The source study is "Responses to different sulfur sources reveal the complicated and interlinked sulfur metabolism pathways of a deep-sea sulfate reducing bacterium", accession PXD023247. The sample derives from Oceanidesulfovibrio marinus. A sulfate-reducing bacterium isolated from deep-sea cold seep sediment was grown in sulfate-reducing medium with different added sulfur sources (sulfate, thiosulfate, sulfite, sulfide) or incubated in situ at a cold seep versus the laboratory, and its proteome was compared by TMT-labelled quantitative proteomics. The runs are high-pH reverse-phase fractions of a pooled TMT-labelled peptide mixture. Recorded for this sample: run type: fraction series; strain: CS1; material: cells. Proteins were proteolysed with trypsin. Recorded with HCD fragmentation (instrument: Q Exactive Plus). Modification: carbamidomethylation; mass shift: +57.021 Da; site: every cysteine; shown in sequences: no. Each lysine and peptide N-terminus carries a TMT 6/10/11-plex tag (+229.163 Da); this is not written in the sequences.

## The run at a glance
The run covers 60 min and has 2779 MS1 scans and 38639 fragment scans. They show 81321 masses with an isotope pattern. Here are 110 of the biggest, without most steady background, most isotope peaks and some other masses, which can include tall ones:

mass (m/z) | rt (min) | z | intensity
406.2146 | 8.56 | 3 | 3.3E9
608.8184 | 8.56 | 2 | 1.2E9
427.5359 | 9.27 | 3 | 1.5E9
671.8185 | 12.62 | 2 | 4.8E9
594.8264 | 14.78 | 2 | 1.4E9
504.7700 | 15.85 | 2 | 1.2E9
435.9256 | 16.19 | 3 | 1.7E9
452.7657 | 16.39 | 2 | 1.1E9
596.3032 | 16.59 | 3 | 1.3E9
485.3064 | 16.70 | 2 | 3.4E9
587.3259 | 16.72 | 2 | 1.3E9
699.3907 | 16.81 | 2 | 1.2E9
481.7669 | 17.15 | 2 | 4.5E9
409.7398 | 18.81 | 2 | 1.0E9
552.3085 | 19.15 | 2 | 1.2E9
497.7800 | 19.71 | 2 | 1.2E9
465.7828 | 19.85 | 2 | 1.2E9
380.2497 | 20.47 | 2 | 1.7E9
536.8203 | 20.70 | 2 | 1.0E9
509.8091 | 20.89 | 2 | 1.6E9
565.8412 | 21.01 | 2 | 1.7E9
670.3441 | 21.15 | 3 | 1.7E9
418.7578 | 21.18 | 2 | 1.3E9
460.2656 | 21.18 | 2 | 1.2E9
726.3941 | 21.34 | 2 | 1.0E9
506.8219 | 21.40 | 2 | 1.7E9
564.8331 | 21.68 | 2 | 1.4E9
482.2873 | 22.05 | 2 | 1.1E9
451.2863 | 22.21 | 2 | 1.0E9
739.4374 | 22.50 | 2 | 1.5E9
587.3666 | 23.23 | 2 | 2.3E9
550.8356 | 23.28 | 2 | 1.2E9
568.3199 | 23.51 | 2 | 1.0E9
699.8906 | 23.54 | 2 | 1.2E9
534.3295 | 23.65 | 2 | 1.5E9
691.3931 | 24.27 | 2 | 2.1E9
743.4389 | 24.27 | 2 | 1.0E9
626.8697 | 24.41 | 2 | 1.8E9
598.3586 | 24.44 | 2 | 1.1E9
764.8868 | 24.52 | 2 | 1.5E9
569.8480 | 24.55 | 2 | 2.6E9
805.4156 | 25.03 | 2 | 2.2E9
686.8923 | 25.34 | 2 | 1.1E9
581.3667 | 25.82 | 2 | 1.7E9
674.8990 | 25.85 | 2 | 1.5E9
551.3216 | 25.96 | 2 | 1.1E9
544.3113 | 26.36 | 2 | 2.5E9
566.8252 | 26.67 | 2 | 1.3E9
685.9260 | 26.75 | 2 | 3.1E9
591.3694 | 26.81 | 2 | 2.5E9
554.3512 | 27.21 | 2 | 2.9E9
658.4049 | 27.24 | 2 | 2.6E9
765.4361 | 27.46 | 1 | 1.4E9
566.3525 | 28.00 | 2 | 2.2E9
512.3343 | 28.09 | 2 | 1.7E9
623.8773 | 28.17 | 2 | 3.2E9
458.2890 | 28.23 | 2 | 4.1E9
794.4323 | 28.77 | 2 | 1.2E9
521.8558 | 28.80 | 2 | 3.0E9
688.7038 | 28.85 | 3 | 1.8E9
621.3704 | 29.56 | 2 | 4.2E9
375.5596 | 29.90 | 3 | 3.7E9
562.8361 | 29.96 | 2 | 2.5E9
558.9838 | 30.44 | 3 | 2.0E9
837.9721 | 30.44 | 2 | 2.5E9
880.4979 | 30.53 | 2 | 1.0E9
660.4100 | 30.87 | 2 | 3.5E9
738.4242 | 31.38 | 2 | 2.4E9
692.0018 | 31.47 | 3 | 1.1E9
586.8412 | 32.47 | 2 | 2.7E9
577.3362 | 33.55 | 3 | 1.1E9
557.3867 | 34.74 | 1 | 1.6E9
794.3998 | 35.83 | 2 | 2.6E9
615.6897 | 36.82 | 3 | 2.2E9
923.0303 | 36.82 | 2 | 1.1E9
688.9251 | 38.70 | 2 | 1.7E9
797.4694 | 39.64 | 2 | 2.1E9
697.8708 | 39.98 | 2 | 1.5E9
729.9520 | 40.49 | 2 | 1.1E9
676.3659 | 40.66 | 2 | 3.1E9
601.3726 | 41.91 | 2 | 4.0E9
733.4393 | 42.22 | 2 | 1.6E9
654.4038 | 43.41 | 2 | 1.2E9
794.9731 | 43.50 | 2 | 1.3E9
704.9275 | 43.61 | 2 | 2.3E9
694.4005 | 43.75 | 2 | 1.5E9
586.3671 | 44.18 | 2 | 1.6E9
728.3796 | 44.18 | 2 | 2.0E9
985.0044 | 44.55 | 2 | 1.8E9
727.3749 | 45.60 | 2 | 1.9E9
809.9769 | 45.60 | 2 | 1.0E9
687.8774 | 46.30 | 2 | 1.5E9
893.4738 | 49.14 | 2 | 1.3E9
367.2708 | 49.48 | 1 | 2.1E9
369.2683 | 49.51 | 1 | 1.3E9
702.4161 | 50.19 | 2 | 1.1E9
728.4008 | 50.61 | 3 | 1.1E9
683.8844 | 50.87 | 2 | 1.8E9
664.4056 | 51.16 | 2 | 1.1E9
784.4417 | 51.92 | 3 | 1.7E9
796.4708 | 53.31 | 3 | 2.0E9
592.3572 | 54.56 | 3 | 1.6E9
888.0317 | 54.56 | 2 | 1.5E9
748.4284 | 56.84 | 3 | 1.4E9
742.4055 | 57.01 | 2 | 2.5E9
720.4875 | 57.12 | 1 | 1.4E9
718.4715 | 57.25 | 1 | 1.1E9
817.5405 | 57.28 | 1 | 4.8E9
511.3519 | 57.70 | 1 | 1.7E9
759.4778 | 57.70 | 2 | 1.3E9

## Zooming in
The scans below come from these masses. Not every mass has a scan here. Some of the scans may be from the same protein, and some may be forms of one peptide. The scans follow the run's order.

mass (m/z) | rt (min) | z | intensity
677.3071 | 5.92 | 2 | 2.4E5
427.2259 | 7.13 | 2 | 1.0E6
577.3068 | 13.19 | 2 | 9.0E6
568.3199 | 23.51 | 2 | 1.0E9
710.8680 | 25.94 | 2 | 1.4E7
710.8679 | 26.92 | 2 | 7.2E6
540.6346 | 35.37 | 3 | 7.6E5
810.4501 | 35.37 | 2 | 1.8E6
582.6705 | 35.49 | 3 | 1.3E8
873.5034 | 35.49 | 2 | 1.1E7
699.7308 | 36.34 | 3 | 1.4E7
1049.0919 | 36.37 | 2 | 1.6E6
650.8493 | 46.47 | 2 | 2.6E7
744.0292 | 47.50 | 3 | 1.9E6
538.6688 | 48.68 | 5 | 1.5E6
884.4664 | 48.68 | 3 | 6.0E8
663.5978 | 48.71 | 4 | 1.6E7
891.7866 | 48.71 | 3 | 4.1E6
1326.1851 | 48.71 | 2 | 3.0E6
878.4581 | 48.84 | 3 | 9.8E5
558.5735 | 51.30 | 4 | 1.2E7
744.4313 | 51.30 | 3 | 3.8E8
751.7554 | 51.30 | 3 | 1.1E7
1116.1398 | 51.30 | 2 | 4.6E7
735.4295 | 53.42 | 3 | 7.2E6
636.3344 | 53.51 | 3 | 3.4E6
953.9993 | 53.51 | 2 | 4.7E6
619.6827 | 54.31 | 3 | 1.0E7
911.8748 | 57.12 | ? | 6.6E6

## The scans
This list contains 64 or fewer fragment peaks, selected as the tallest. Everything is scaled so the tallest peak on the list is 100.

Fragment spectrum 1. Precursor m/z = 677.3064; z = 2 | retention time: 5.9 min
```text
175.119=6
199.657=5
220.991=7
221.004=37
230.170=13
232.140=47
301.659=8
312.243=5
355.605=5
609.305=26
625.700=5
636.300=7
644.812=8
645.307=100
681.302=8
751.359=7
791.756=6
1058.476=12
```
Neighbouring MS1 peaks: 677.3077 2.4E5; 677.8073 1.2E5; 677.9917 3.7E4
Annotated peaks: none made
Proposed peptides: none found

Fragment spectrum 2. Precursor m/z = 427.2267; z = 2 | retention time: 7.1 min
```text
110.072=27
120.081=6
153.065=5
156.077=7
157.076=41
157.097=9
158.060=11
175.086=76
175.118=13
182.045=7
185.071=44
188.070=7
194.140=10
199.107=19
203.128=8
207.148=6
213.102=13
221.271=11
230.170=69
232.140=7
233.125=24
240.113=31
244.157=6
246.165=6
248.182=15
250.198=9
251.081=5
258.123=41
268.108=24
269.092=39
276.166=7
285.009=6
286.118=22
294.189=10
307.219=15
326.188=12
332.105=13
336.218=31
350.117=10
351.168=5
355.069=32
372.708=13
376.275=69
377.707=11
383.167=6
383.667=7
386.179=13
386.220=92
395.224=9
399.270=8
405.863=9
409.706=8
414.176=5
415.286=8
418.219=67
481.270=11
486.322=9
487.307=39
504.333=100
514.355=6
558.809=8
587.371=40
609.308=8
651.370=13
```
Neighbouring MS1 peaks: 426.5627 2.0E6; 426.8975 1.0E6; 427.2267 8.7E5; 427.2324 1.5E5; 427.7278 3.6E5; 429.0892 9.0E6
Annotated peaks: none made
Proposed peptides: none found

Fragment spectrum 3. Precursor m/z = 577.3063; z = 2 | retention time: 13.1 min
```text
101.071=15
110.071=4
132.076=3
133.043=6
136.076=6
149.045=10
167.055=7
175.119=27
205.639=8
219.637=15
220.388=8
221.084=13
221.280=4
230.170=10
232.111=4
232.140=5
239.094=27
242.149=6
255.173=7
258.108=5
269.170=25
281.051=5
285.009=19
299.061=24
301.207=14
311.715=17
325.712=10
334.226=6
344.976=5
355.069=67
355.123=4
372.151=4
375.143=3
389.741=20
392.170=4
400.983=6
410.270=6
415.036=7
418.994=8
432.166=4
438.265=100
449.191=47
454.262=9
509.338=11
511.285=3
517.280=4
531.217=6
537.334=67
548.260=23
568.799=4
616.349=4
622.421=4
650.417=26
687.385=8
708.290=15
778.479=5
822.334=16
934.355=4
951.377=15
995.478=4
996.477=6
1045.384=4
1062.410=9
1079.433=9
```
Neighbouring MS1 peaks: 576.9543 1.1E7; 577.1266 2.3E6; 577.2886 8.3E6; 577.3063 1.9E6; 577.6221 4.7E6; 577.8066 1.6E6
Annotated peaks: 136.076 Imm-Y; 175.119 y1; 230.170 whole tag; 517.280 b3; 568.799 precursor-NH3++; 616.349 b4; 687.385 b5
Proposed peptides: {"SEAVAYER": "fairly high"}

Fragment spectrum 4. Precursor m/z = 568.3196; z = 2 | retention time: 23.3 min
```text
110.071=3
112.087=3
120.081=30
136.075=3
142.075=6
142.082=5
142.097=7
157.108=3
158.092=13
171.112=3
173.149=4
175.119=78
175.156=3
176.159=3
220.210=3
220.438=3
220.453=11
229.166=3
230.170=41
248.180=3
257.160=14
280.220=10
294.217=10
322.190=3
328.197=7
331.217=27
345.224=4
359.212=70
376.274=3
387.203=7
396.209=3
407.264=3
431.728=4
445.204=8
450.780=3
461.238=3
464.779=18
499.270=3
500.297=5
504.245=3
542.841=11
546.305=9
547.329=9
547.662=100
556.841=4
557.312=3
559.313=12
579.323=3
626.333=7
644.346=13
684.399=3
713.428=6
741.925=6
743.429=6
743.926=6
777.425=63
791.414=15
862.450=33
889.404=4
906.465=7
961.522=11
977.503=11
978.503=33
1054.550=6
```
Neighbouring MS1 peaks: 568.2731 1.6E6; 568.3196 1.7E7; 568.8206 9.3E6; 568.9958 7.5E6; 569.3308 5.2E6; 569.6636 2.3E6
Annotated peaks: 112.087 Imm-R-NH3; 120.081 Imm-F; 157.108 y1-H2O; 158.092 y1-NH3; 171.112 int(AV); 175.119 y1; 230.170 whole tag; 257.160 y2-NH3; 328.197 y3-NH3; 331.217 a1; 345.224 y3; 359.212 b1; 504.245 int(PTSFA); 557.312 b3; 559.313 precursor-H2O++; 579.323 y5; 626.333 b4-H2O; 644.346 b4; 777.425 y7; 791.414 b5; 862.450 b6; 961.522 b7
Proposed peptides: {"EPTSFAVR": "high"}

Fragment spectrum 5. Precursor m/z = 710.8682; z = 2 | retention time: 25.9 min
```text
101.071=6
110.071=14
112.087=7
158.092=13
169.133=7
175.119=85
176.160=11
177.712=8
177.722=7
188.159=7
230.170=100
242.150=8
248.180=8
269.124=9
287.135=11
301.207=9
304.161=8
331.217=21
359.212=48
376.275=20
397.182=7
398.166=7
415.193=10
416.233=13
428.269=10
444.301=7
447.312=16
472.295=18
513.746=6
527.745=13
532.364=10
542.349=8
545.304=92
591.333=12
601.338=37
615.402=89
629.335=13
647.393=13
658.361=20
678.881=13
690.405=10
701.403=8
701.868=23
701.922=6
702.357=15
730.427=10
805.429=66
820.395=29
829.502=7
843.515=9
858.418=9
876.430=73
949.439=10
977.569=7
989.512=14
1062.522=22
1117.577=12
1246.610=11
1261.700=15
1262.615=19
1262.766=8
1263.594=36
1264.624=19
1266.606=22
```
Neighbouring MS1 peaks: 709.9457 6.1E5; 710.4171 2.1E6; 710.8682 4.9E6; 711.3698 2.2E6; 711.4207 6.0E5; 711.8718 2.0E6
Annotated peaks: 101.071 Imm-Q; 112.087 Imm-R-NH3; 158.092 y1-NH3; 175.119 y1; 230.170 whole tag; 242.150 int(LQ); 287.135 y2-NH3; 304.161 y2; 331.217 a1; 359.212 b1; 415.193 y3-NH3; 444.301 a2; 472.295 b2; 545.304 y4; 601.338 b3; 658.361 b4; 701.868 precursor-H2O++; 702.357 precursor-NH3++; 820.395 y6; 858.418 b5-H2O; 876.430 b5; 949.439 y7; 989.512 b6; 1062.522 y8; 1117.577 b7; 1246.610 b8
Proposed peptides: {"ELEGW(diox)LQER": "fairly high"}

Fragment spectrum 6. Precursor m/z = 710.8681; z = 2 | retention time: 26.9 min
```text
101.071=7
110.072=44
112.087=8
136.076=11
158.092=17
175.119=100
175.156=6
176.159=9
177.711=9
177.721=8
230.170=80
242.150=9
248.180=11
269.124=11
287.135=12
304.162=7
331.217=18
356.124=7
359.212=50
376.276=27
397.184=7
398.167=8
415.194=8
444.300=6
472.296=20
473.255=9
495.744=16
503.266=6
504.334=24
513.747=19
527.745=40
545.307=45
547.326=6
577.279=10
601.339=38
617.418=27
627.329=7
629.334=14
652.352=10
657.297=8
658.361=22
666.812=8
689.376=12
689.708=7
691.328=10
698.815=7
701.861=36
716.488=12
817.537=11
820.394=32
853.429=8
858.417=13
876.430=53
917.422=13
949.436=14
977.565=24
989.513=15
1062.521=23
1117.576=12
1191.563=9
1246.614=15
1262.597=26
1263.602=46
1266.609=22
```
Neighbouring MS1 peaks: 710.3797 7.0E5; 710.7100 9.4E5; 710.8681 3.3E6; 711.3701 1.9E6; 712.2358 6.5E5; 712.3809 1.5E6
Same precursor as scan 5. The peaks in common include that scan's b7, b8, y1, y2, y4, y6, y7 and y8.
Annotated peaks: 101.071 Imm-Q; 112.087 Imm-R-NH3; 158.092 y1-NH3; 175.119 y1; 230.170 whole tag; 242.150 int(LQ); 287.135 y2-NH3; 304.162 y2; 331.217 a1; 359.212 b1; 415.194 y3-NH3; 444.300 a2; 472.296 b2; 545.307 y4; 601.339 b3; 658.361 b4; 701.861 precursor-H2O++; 820.394 y6; 858.417 b5-H2O; 876.430 b5; 949.436 y7; 989.513 b6; 1062.521 y8; 1117.576 b7; 1246.614 b8
Proposed peptides: {"ELEGW(diox)LQER": "fairly high"}

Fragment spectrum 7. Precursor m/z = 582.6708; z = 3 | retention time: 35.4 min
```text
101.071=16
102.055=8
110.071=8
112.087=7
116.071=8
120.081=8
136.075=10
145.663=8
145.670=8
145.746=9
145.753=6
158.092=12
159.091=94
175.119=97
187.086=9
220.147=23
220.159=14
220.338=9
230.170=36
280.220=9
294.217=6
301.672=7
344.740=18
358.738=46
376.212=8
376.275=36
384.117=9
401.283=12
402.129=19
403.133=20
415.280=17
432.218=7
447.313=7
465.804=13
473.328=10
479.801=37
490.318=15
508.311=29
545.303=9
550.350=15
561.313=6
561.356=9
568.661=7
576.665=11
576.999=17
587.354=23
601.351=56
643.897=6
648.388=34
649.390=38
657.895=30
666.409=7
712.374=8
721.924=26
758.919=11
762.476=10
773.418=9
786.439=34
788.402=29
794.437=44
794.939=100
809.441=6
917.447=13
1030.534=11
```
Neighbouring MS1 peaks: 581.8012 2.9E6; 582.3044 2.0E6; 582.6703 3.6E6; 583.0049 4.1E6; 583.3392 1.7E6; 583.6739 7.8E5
Annotated peaks: 101.071 Imm-Q; 102.055 Imm-E; 112.087 Imm-R-NH3; 158.092 y1-NH3; 159.091 Imm-W; 175.119 y1; 230.170 whole tag; 294.217 b1++; 358.738 b2++; 415.280 b3++; 432.218 y3; 479.801 b4++; 508.311 b5++; 545.303 y4; 576.665 precursor-H2O+++; 576.999 precursor-H2O+++ isotope; 601.351 b6++; 657.895 b7++; 721.924 b8++; 786.439 b9++; 788.402 y6; 917.447 y7; 1030.534 y8
Proposed peptides: {"KELEGWLQER": "high"}

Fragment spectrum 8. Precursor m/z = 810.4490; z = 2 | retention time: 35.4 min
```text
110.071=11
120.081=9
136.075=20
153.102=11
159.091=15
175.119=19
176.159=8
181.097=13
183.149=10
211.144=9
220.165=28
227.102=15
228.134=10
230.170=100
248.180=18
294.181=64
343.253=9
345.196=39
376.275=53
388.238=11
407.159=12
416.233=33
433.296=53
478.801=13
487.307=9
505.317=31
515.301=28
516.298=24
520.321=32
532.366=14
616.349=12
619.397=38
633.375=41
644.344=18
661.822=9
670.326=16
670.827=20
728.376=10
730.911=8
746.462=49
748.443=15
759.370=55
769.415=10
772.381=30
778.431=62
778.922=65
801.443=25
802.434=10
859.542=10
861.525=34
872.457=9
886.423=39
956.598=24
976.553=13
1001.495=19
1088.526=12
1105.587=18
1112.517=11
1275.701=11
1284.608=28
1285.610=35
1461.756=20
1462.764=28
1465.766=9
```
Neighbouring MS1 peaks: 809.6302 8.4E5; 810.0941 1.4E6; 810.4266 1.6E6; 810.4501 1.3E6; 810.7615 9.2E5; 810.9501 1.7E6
Annotated peaks: 230.170 whole tag; 345.196 b1; 376.275 y1; 388.238 a2; 416.233 b2; 433.296 y2; 487.307 a3; 515.301 b3; 532.366 y3; 616.349 a4; 619.397 y4; 644.344 b4; 748.443 y5; 759.370 b5; 801.443 precursor-H2O++; 861.525 y6; 872.457 b6; 976.553 y7; 1001.495 b7; 1088.526 b8; 1105.587 y8; 1275.701 y10
Proposed peptides: {"DAVEDLESVGK": "high"}

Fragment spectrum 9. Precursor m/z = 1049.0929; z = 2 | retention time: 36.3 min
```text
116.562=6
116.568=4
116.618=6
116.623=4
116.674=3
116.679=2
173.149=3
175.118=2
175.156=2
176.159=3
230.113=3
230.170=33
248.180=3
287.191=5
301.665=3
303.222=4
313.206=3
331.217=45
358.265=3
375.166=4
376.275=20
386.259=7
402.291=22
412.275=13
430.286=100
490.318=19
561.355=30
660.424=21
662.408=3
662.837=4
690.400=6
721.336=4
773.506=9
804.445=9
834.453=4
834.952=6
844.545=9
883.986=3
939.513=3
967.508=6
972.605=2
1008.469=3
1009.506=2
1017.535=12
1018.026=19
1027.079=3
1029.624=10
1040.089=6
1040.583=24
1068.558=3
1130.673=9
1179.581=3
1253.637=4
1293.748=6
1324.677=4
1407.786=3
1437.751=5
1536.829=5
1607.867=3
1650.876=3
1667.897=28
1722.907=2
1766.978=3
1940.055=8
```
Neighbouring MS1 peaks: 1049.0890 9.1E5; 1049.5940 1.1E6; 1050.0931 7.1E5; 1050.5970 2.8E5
Annotated peaks: 230.170 whole tag; 303.222 a1; 331.217 b1; 358.265 y1-H2O; 375.166 int(PYN); 376.275 y1; 402.291 a2; 412.275 b2-H2O; 430.286 b2; 490.318 y2; 561.355 y3; 660.424 y4; 662.408 a4; 690.400 b4; 773.506 y5; 804.445 b5; 834.453 y13++; 834.952 y13++ isotope; 844.545 y6; 883.986 y14++; 939.513 a6; 967.508 b6; 972.605 y7; 1029.624 y8; 1040.089 precursor-H2O++; 1040.583 precursor-NH3++; 1068.558 b7; 1130.673 y9; 1253.637 b9; 1293.748 y10; 1324.677 b10; 1407.786 y11; 1437.751 b11; 1536.829 b12; 1607.867 b13; 1650.876 y13-NH3; 1667.897 y13; 1766.978 y14
Proposed peptides: {"TVPYNYTGQAIVANK": "high"}

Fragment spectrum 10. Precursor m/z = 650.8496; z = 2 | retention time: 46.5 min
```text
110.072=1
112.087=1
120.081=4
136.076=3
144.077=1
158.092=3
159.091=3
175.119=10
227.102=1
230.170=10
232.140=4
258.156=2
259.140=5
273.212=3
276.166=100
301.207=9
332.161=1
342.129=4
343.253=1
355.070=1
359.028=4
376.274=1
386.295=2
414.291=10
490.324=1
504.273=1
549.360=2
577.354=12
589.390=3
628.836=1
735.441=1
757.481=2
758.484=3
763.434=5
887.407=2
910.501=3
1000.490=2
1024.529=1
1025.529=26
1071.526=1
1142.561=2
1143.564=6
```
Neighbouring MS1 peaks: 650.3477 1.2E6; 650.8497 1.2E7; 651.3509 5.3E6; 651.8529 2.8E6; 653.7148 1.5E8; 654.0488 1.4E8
Annotated peaks: 112.087 Imm-R-NH3; 120.081 Imm-F; 136.076 Imm-Y; 158.092 y1-NH3; 159.091 Imm-W; 175.119 y1; 230.170 whole tag; 258.156 y2-H2O; 259.140 y2-NH3; 273.212 a1; 276.166 y2; 301.207 b1; 386.295 a2; 414.291 b2; 549.360 a3; 577.354 b3; 735.441 a4; 763.434 b4; 887.407 y6; 910.501 b5; 1000.490 y7; 1025.529 b6
Proposed peptides: {"ALYWFN(deam)TR": "high"}

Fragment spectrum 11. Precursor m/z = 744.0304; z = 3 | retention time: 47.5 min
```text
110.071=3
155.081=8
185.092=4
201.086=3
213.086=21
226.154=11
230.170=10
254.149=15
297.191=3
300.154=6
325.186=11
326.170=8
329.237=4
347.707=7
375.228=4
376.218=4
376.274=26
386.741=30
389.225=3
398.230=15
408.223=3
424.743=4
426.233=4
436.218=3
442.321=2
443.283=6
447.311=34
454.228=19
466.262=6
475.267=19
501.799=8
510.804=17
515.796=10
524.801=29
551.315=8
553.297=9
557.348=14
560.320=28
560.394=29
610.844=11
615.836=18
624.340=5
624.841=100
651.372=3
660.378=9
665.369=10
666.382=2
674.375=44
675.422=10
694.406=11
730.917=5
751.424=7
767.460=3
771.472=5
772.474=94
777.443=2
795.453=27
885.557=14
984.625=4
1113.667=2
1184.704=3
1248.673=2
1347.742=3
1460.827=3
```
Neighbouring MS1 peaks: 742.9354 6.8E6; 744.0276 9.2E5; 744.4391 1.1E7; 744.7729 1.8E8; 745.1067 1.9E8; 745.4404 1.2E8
Annotated peaks: none made
Proposed peptides: unidentified
Part of the spectrum fits: VLDHTPGVAEVLPDIAK, charge 3, m/z 744.77; its peaks: 376.274 y1; 442.321 b2; 447.311 y2; 557.348 b3; 560.394 y3; 675.422 y4; 694.406 b4; 772.474 y5; 795.453 b5; 885.557 y6; 984.625 y7; 1113.667 y8; 1184.704 y9; 1248.673 b10; 1347.742 b11; 1460.827 b12

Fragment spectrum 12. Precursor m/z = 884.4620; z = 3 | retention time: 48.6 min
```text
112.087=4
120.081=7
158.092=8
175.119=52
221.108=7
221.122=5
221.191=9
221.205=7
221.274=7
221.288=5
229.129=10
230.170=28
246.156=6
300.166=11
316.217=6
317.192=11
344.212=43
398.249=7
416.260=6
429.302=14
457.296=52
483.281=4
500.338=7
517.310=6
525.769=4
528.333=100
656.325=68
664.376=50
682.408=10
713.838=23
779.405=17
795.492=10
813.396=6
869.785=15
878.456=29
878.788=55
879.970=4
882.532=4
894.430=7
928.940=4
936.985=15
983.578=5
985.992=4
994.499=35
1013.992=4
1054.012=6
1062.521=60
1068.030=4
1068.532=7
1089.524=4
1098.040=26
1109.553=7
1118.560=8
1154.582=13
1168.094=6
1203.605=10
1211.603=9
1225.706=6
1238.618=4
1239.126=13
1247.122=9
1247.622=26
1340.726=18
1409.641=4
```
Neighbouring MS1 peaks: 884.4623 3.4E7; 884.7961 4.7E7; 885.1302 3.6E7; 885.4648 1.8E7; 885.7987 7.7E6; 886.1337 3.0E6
Annotated peaks: 112.087 Imm-R-NH3; 120.081 Imm-F; 158.092 y1-NH3; 175.119 y1; 229.129 y2-NH3; 230.170 whole tag; 246.156 y2; 300.166 y3-NH3; 316.217 a1; 317.192 y3; 344.212 b1; 398.249 y4-H2O; 416.260 y4; 429.302 a2; 457.296 b2; 500.338 a3; 517.310 y5; 525.769 y9++; 528.333 b3; 656.325 y11++; 664.376 y6; 682.408 b5; 713.838 y12++; 779.405 y7; 795.492 b6; 878.456 precursor-H2O+++; 878.788 precursor-NH3+++; 882.532 b7; 894.430 y8; 928.940 y16++; 936.985 b15++; 983.578 b8; 985.992 b16-NH3++; 994.499 b16++; 1013.992 y18++; 1054.012 y19-NH3++; 1062.521 y19++; 1068.030 b17++; 1068.532 b17++ isotope; 1089.524 y20-NH3++; 1098.040 y20++; 1109.553 b18-H2O++; 1118.560 b18++; 1154.582 y21++; 1168.094 b19++; 1203.605 b20++; 1225.706 b10; 1239.126 b21++; 1340.726 b11; 1409.641 y12-NH3
Proposed peptides: {"NLAPGLSTLEDFNRDDFTVAAR": "high"}

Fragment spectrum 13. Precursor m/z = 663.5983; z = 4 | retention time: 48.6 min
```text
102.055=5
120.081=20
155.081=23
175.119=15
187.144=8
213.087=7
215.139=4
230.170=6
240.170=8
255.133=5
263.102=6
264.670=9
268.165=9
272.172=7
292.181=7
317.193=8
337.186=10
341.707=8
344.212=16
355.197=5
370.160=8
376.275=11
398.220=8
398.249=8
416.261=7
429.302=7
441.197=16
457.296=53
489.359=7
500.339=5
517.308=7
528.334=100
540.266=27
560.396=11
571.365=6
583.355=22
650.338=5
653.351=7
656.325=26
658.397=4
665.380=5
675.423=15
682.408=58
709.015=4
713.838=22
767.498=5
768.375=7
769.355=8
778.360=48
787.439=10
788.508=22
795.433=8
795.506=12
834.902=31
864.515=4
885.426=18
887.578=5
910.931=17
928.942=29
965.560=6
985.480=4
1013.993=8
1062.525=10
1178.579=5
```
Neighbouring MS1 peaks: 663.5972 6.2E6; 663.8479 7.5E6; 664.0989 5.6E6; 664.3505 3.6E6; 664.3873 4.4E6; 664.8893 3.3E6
Same neutral mass as scan 12, in a different charge state and at about the same time. The peaks in common include scan 12's y3, y4, y5, y11++, y12++, y16++, y18++ and y19++.
Annotated peaks: 102.055 Imm-E; 120.081 Imm-F; 155.081 int(PG); 175.119 y1; 187.144 int(TL-CO); 215.139 int(TL); 230.170 whole tag; 263.102 int(DF); 268.165 int(PGL); 317.193 y3; 344.212 b1; 355.197 int(PGLS); 398.249 y4-H2O; 416.261 y4; 429.302 a2; 457.296 b2; 500.339 a3; 517.308 y5; 528.334 b3; 656.325 y11++; 665.380 b5-NH3; 682.408 b5; 713.838 y12++; 769.355 y13-H2O++; 778.360 y13++; 834.902 y14++; 864.515 b7-H2O; 885.426 y15++; 928.942 y16++; 965.560 b8-H2O; 985.480 y17++; 1013.993 y18++; 1062.525 y19++
Proposed peptides: {"NLAPGLSTLEDFNRDDFTVAAR": "high"}

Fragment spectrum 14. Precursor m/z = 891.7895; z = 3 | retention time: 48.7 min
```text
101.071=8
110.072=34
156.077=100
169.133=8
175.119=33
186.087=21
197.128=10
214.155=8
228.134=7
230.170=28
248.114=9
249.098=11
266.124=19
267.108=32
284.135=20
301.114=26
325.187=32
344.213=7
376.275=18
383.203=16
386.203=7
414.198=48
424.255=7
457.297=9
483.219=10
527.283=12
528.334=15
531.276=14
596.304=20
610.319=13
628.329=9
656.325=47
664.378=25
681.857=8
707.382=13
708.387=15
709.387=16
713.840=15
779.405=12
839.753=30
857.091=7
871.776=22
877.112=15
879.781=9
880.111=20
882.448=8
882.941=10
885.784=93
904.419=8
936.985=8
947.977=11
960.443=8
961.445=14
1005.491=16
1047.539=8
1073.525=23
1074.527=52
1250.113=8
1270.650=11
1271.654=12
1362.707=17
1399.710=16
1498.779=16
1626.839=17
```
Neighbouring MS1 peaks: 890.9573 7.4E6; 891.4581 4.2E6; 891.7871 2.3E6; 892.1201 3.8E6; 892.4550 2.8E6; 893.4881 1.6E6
Annotated peaks: 175.119 y1; 230.170 whole tag; 344.213 b1; 457.297 b2; 528.334 b3; 656.325 y11++; 664.378 y6; 713.840 y12++; 779.405 y7; 885.784 precursor-H2O+++; 947.977 b15++; 1005.491 b16++; 1250.113 b21++; 1362.707 b11
Proposed peptides: {"NLAPGLSTLEDFNRDDFTVAAR + a sodium ion in place of a proton (+21.982 Da) (site open)": "low"}

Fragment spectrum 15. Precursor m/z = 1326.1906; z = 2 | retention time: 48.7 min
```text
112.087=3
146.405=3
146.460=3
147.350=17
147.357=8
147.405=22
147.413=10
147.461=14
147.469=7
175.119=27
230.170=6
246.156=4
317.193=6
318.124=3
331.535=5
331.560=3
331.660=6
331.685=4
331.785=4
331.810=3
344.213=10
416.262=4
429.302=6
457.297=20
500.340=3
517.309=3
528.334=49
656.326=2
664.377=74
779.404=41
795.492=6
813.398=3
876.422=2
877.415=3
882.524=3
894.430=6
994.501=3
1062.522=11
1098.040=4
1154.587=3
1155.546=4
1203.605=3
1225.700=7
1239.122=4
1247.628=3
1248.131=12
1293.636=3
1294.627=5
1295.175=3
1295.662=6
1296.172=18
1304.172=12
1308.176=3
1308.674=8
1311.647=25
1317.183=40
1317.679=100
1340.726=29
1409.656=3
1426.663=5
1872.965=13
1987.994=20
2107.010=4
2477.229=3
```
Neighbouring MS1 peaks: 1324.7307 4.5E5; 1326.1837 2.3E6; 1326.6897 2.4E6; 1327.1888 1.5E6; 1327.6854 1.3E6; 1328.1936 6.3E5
The same neutral mass as scan 12, in a different charge state and at about the same time. Recurring here: scan 12's y5, y6, y7, y8, y11++, y19++, y20++ and y21++.
Annotated peaks: 112.087 Imm-R-NH3; 175.119 y1; 230.170 whole tag; 246.156 y2; 317.193 y3; 344.213 b1; 416.262 y4; 429.302 a2; 457.297 b2; 500.340 a3; 517.309 y5; 528.334 b3; 656.326 y11++; 664.377 y6; 779.404 y7; 795.492 b6; 876.422 y8-H2O; 882.524 b7; 894.430 y8; 994.501 b16++; 1062.522 y19++; 1098.040 y20++; 1154.587 y21++; 1203.605 b20++; 1225.700 b10; 1239.122 b21++; 1293.636 y11-H2O; 1294.627 y11-NH3; 1311.647 y11; 1317.183 precursor-H2O++; 1317.679 precursor-NH3++; 1340.726 b11; 1409.656 y12-NH3; 1426.663 y12; 1872.965 b15; 1987.994 b16; 2107.010 y19-NH3
Proposed peptides: {"NLAPGLSTLEDFNRDDFTVAAR": "high"}

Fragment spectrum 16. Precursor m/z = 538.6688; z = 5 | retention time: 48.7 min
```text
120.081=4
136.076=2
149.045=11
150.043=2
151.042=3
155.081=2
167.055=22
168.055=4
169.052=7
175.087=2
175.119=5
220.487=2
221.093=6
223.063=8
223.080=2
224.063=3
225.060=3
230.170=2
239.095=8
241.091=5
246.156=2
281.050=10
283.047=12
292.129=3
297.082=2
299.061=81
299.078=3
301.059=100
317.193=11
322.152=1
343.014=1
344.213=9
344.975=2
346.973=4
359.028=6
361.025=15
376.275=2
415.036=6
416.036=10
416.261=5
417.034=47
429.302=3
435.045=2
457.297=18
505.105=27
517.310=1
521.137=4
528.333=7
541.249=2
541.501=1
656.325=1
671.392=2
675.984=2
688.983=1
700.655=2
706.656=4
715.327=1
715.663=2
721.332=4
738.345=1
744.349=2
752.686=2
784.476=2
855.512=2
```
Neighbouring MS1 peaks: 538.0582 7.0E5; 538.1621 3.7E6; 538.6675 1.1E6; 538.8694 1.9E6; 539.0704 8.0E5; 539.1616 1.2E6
Annotated peaks: 120.081 Imm-F; 175.119 y1; 230.170 whole tag; 246.156 y2; 317.193 y3; 344.213 b1; 416.261 y4; 429.302 a2; 457.297 b2; 517.310 y5; 528.333 b3; 656.325 y11++; 688.983 y18+++; 721.332 y19+++
Proposed peptides: {"NLAPGLSTLEDFNRDDFTVAAR plus a calcium ion in place of two protons (+37.947 Da), site not determined": "low"}

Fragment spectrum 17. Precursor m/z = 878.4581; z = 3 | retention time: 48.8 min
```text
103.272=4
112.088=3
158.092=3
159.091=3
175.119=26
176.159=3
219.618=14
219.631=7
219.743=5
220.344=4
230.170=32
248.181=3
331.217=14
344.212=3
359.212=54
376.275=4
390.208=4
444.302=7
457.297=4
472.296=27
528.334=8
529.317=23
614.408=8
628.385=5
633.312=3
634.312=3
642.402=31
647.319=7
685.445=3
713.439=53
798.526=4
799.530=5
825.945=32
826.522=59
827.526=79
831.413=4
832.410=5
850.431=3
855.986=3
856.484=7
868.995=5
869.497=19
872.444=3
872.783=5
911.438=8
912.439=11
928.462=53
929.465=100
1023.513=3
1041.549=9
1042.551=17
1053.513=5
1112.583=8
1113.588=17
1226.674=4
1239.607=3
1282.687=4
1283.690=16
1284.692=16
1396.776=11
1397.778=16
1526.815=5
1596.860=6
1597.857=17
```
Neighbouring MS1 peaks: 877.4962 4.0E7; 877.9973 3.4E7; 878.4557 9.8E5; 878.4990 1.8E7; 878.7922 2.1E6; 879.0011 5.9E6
Annotated peaks: 112.088 Imm-R-NH3; 158.092 y1-NH3; 175.119 y1; 230.170 whole tag; 344.212 b1; 457.297 b2; 528.334 b3; 647.319 y11++; 872.444 precursor-H2O+++; 872.783 precursor-NH3+++; 1053.513 y19++
Proposed peptides: {"NLAPGLSTLEDFNRDDFT(-h2o)VAAR": "very low", "NLAPGLSTLEDFNRD(-h2o)DFTVAAR": "very low", "NLAPGLSTLEDFNRDD(-h2o)FTVAAR": "very low"}

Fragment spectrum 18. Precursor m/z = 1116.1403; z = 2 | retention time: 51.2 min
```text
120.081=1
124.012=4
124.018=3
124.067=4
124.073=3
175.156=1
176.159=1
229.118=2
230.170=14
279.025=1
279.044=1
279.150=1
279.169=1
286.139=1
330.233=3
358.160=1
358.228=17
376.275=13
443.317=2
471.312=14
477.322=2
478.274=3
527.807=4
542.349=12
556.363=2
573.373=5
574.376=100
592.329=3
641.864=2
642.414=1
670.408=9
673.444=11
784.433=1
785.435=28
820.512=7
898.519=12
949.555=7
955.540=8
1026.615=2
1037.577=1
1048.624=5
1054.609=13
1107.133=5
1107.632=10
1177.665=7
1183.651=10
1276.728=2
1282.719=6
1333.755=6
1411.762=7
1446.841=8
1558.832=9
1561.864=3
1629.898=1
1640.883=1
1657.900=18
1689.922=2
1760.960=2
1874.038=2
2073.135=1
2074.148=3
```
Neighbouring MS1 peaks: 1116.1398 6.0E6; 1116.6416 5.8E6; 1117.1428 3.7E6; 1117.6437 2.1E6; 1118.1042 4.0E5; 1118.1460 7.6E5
Annotated peaks: 120.081 Imm-F; 229.118 int(DL); 230.170 whole tag; 286.139 int(DLG); 330.233 a1; 358.160 int(EVE); 358.228 b1; 376.275 y1; 443.317 a2; 471.312 b2; 477.322 y2; 542.349 b3; 556.363 y3-H2O; 574.376 y3; 642.414 a4; 670.408 b4; 673.444 y4; 785.435 b5; 820.512 y5; 898.519 b6; 949.555 y6; 955.540 b7; 1026.615 a8; 1037.577 b8-NH3; 1048.624 y7; 1054.609 b8; 1107.133 precursor-H2O++; 1107.632 precursor-NH3++; 1177.665 y8; 1183.651 b9; 1276.728 y9; 1282.719 b10; 1333.755 y10; 1411.762 b11; 1446.841 y11; 1558.832 b12; 1561.864 y12; 1629.898 a13; 1640.883 b13-NH3; 1657.900 b13; 1689.922 y13; 1760.960 y14; 1874.038 y15
Proposed peptides: {"QLAQDLGVEVEFVPTK": "high"}

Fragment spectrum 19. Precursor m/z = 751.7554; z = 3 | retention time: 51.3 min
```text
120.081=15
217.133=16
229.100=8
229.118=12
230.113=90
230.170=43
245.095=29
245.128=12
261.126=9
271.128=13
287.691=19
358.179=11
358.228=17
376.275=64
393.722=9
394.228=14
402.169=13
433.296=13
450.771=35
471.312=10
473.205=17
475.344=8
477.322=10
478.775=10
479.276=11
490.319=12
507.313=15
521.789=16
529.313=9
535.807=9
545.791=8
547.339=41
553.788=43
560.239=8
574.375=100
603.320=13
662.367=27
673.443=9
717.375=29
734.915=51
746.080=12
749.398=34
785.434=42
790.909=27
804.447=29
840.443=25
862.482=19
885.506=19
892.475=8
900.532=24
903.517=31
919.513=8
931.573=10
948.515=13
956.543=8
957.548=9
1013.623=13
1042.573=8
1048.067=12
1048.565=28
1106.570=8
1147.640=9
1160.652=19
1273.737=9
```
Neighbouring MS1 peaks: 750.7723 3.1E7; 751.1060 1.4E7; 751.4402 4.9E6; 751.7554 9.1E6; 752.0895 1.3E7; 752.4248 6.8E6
Annotated peaks: 120.081 Imm-F; 230.170 whole tag; 287.691 y3++; 358.228 b1; 376.275 y1; 471.312 b2; 477.322 y2; 574.375 y3; 673.443 y4; 734.915 y11++; 746.080 precursor-NH3+++; 785.434 b5; 948.515 y15++
Proposed peptides: {"QLAQDLGVEVEFVPTK + a sodium ion in place of a proton (+21.982 Da) (site open)": "low"}

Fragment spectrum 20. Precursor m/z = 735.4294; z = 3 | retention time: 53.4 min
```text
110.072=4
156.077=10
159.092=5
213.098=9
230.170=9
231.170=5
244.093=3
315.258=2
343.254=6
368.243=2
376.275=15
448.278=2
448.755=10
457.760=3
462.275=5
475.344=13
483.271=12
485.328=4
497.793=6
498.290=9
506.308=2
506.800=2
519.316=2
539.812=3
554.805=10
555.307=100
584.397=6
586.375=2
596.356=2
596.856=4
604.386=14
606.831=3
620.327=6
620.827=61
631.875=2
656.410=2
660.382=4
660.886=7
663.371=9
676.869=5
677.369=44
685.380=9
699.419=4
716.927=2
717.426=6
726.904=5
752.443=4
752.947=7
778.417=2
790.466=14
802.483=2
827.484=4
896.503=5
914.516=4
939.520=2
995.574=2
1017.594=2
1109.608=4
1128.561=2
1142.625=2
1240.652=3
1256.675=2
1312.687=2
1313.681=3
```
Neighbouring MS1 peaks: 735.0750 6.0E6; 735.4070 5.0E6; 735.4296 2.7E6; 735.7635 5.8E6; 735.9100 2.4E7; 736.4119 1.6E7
Annotated peaks: none made
Proposed peptides: unidentified

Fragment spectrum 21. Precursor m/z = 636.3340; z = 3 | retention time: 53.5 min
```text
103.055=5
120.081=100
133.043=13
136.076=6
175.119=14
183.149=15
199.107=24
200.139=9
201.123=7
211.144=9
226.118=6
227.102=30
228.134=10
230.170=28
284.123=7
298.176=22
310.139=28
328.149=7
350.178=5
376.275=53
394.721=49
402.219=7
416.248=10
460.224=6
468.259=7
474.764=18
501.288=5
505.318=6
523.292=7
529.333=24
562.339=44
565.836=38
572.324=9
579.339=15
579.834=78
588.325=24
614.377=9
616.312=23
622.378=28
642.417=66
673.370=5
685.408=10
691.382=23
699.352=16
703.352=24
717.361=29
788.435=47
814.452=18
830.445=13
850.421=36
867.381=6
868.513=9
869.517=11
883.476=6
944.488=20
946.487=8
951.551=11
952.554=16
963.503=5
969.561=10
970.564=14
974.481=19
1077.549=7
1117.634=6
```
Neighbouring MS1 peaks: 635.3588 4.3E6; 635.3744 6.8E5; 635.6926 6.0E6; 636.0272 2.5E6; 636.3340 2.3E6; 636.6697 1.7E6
Annotated peaks: 120.081 Imm-F; 175.119 y1; 230.170 whole tag; 402.219 b2; 501.288 b3; 588.325 y4; 616.312 b4; 699.352 b5-H2O; 703.352 y5; 717.361 b5; 830.445 b6; 850.421 y6; 944.488 b7; 946.487 y7-NH3; 963.503 y7; 1077.549 y8
Proposed peptides: {"GDVDTLNIFN(deam)NWIR": "high"}

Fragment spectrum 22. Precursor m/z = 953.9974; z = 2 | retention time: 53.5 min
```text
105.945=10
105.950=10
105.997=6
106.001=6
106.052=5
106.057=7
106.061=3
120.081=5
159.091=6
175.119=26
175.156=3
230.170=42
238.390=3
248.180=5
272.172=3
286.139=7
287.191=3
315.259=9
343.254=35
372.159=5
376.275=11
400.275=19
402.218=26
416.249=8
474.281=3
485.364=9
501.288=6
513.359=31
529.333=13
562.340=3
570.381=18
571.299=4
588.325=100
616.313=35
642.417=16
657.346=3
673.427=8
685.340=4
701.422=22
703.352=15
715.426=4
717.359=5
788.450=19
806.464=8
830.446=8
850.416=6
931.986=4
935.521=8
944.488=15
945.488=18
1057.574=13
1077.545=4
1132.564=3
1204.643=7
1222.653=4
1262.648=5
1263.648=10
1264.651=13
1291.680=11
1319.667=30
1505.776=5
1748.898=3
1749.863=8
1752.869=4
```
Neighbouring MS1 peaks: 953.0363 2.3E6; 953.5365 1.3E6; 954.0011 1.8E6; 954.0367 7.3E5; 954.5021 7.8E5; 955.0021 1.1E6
Same neutral mass as scan 21, at another charge and at about the same time. The peaks in common include scan 21's b5, b6, b7, y1, y4, y5, y6 and y8.
Annotated peaks: 120.081 Imm-F; 159.091 Imm-W; 175.119 y1; 230.170 whole tag; 287.191 b1; 402.218 b2; 474.281 y3; 501.288 b3; 571.299 y4-NH3; 588.325 y4; 616.313 b4; 703.352 y5; 717.359 b5; 830.446 b6; 850.416 y6; 944.488 b7; 945.488 precursor-NH3++; 1057.574 b8; 1077.545 y8; 1204.643 b9; 1291.680 y10; 1319.667 b10; 1505.776 y12
Proposed peptides: {"GDVDTLNIFN(deam)NWIR": "high"}

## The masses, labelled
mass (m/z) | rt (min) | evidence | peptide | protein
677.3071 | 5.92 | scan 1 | unlabelled | -
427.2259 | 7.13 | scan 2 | unlabelled | -
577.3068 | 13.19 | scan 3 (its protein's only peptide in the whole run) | SEAVAYER | ATP-binding protein (A0ABX6NEC8) (rests on one peptide)
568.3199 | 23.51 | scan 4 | EPTSFAVR | Amino acid ABC transporter substrate-binding protein (A0A6P1ZCS0)
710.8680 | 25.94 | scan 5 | ELEGW(diox)LQER | Amino acid ABC transporter substrate-binding protein (A0A6P1ZCS0)
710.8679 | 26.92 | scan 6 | ELEGW(diox)LQER | Amino acid ABC transporter substrate-binding protein (A0A6P1ZCS0)
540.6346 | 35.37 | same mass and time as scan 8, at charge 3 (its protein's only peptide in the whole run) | DAVEDLESVGK | DCD of Homo sapiens, a contaminant (rests on one peptide)
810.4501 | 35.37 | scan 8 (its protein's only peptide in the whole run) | DAVEDLESVGK | DCD of Homo sapiens, a contaminant (rests on one peptide)
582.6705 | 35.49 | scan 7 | KELEGWLQER | Amino acid ABC transporter substrate-binding protein (A0A6P1ZCS0)
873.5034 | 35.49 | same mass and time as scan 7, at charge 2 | KELEGWLQER | Amino acid ABC transporter substrate-binding protein (A0A6P1ZCS0)
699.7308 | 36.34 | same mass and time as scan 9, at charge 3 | TVPYNYTGQAIVANK | Amino acid ABC transporter substrate-binding protein (A0A6P1ZCS0)
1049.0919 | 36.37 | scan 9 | TVPYNYTGQAIVANK | Amino acid ABC transporter substrate-binding protein (A0A6P1ZCS0)
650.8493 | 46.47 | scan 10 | ALYWFN(deam)TR | Amino acid ABC transporter substrate-binding protein (A0A6P1ZCS0)
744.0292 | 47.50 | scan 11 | unlabelled | -
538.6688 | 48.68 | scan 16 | NLAPGLSTLEDFNRDDFTVAAR plus a calcium ion in place of two protons (+37.947 Da), site not determined (only a guess) | Amino acid ABC transporter substrate-binding protein (A0A6P1ZCS0), if the peptide is right
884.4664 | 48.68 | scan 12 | NLAPGLSTLEDFNRDDFTVAAR | Amino acid ABC transporter substrate-binding protein (A0A6P1ZCS0)
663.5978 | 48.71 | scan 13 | NLAPGLSTLEDFNRDDFTVAAR | Amino acid ABC transporter substrate-binding protein (A0A6P1ZCS0)
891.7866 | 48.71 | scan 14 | NLAPGLSTLEDFNRDDFTVAAR + a sodium ion in place of a proton (+21.982 Da) (site open) (only a guess) | Amino acid ABC transporter substrate-binding protein (A0A6P1ZCS0), if the peptide is right
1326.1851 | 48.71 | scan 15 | NLAPGLSTLEDFNRDDFTVAAR | Amino acid ABC transporter substrate-binding protein (A0A6P1ZCS0)
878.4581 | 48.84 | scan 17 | NLAPGLSTLEDFNRDDFT(-h2o)VAAR (only a guess) | Amino acid ABC transporter substrate-binding protein (A0A6P1ZCS0), if the peptide is right
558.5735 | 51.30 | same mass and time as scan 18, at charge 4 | QLAQDLGVEVEFVPTK | Amino acid ABC transporter substrate-binding protein (A0A6P1ZCS0)
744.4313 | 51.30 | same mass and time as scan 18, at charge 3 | QLAQDLGVEVEFVPTK | Amino acid ABC transporter substrate-binding protein (A0A6P1ZCS0)
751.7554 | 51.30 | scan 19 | QLAQDLGVEVEFVPTK + a sodium ion in place of a proton (+21.982 Da) (site open) (only a guess) | Amino acid ABC transporter substrate-binding protein (A0A6P1ZCS0), if the peptide is right
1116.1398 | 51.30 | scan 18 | QLAQDLGVEVEFVPTK | Amino acid ABC transporter substrate-binding protein (A0A6P1ZCS0)
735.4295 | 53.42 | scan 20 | unlabelled | -
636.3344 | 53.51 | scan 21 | GDVDTLNIFN(deam)NWIR | Amino acid ABC transporter substrate-binding protein (A0A6P1ZCS0)
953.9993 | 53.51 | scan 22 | GDVDTLNIFN(deam)NWIR | Amino acid ABC transporter substrate-binding protein (A0A6P1ZCS0)
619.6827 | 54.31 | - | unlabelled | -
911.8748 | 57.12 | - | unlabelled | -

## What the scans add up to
- Scans 4, 5, 6, 7, 9, 10, 12, 13, 15, 18, 21 and 22: 8 peptides of Amino acid ABC transporter substrate-binding protein (DQK91_17565, A0A6P1ZCS0). These scans cover residues 77-92, 125-161, 229-236, 238-251 and 253-270 of its 277 residues. Scans 14, 16, 17 and 19 may belong here too.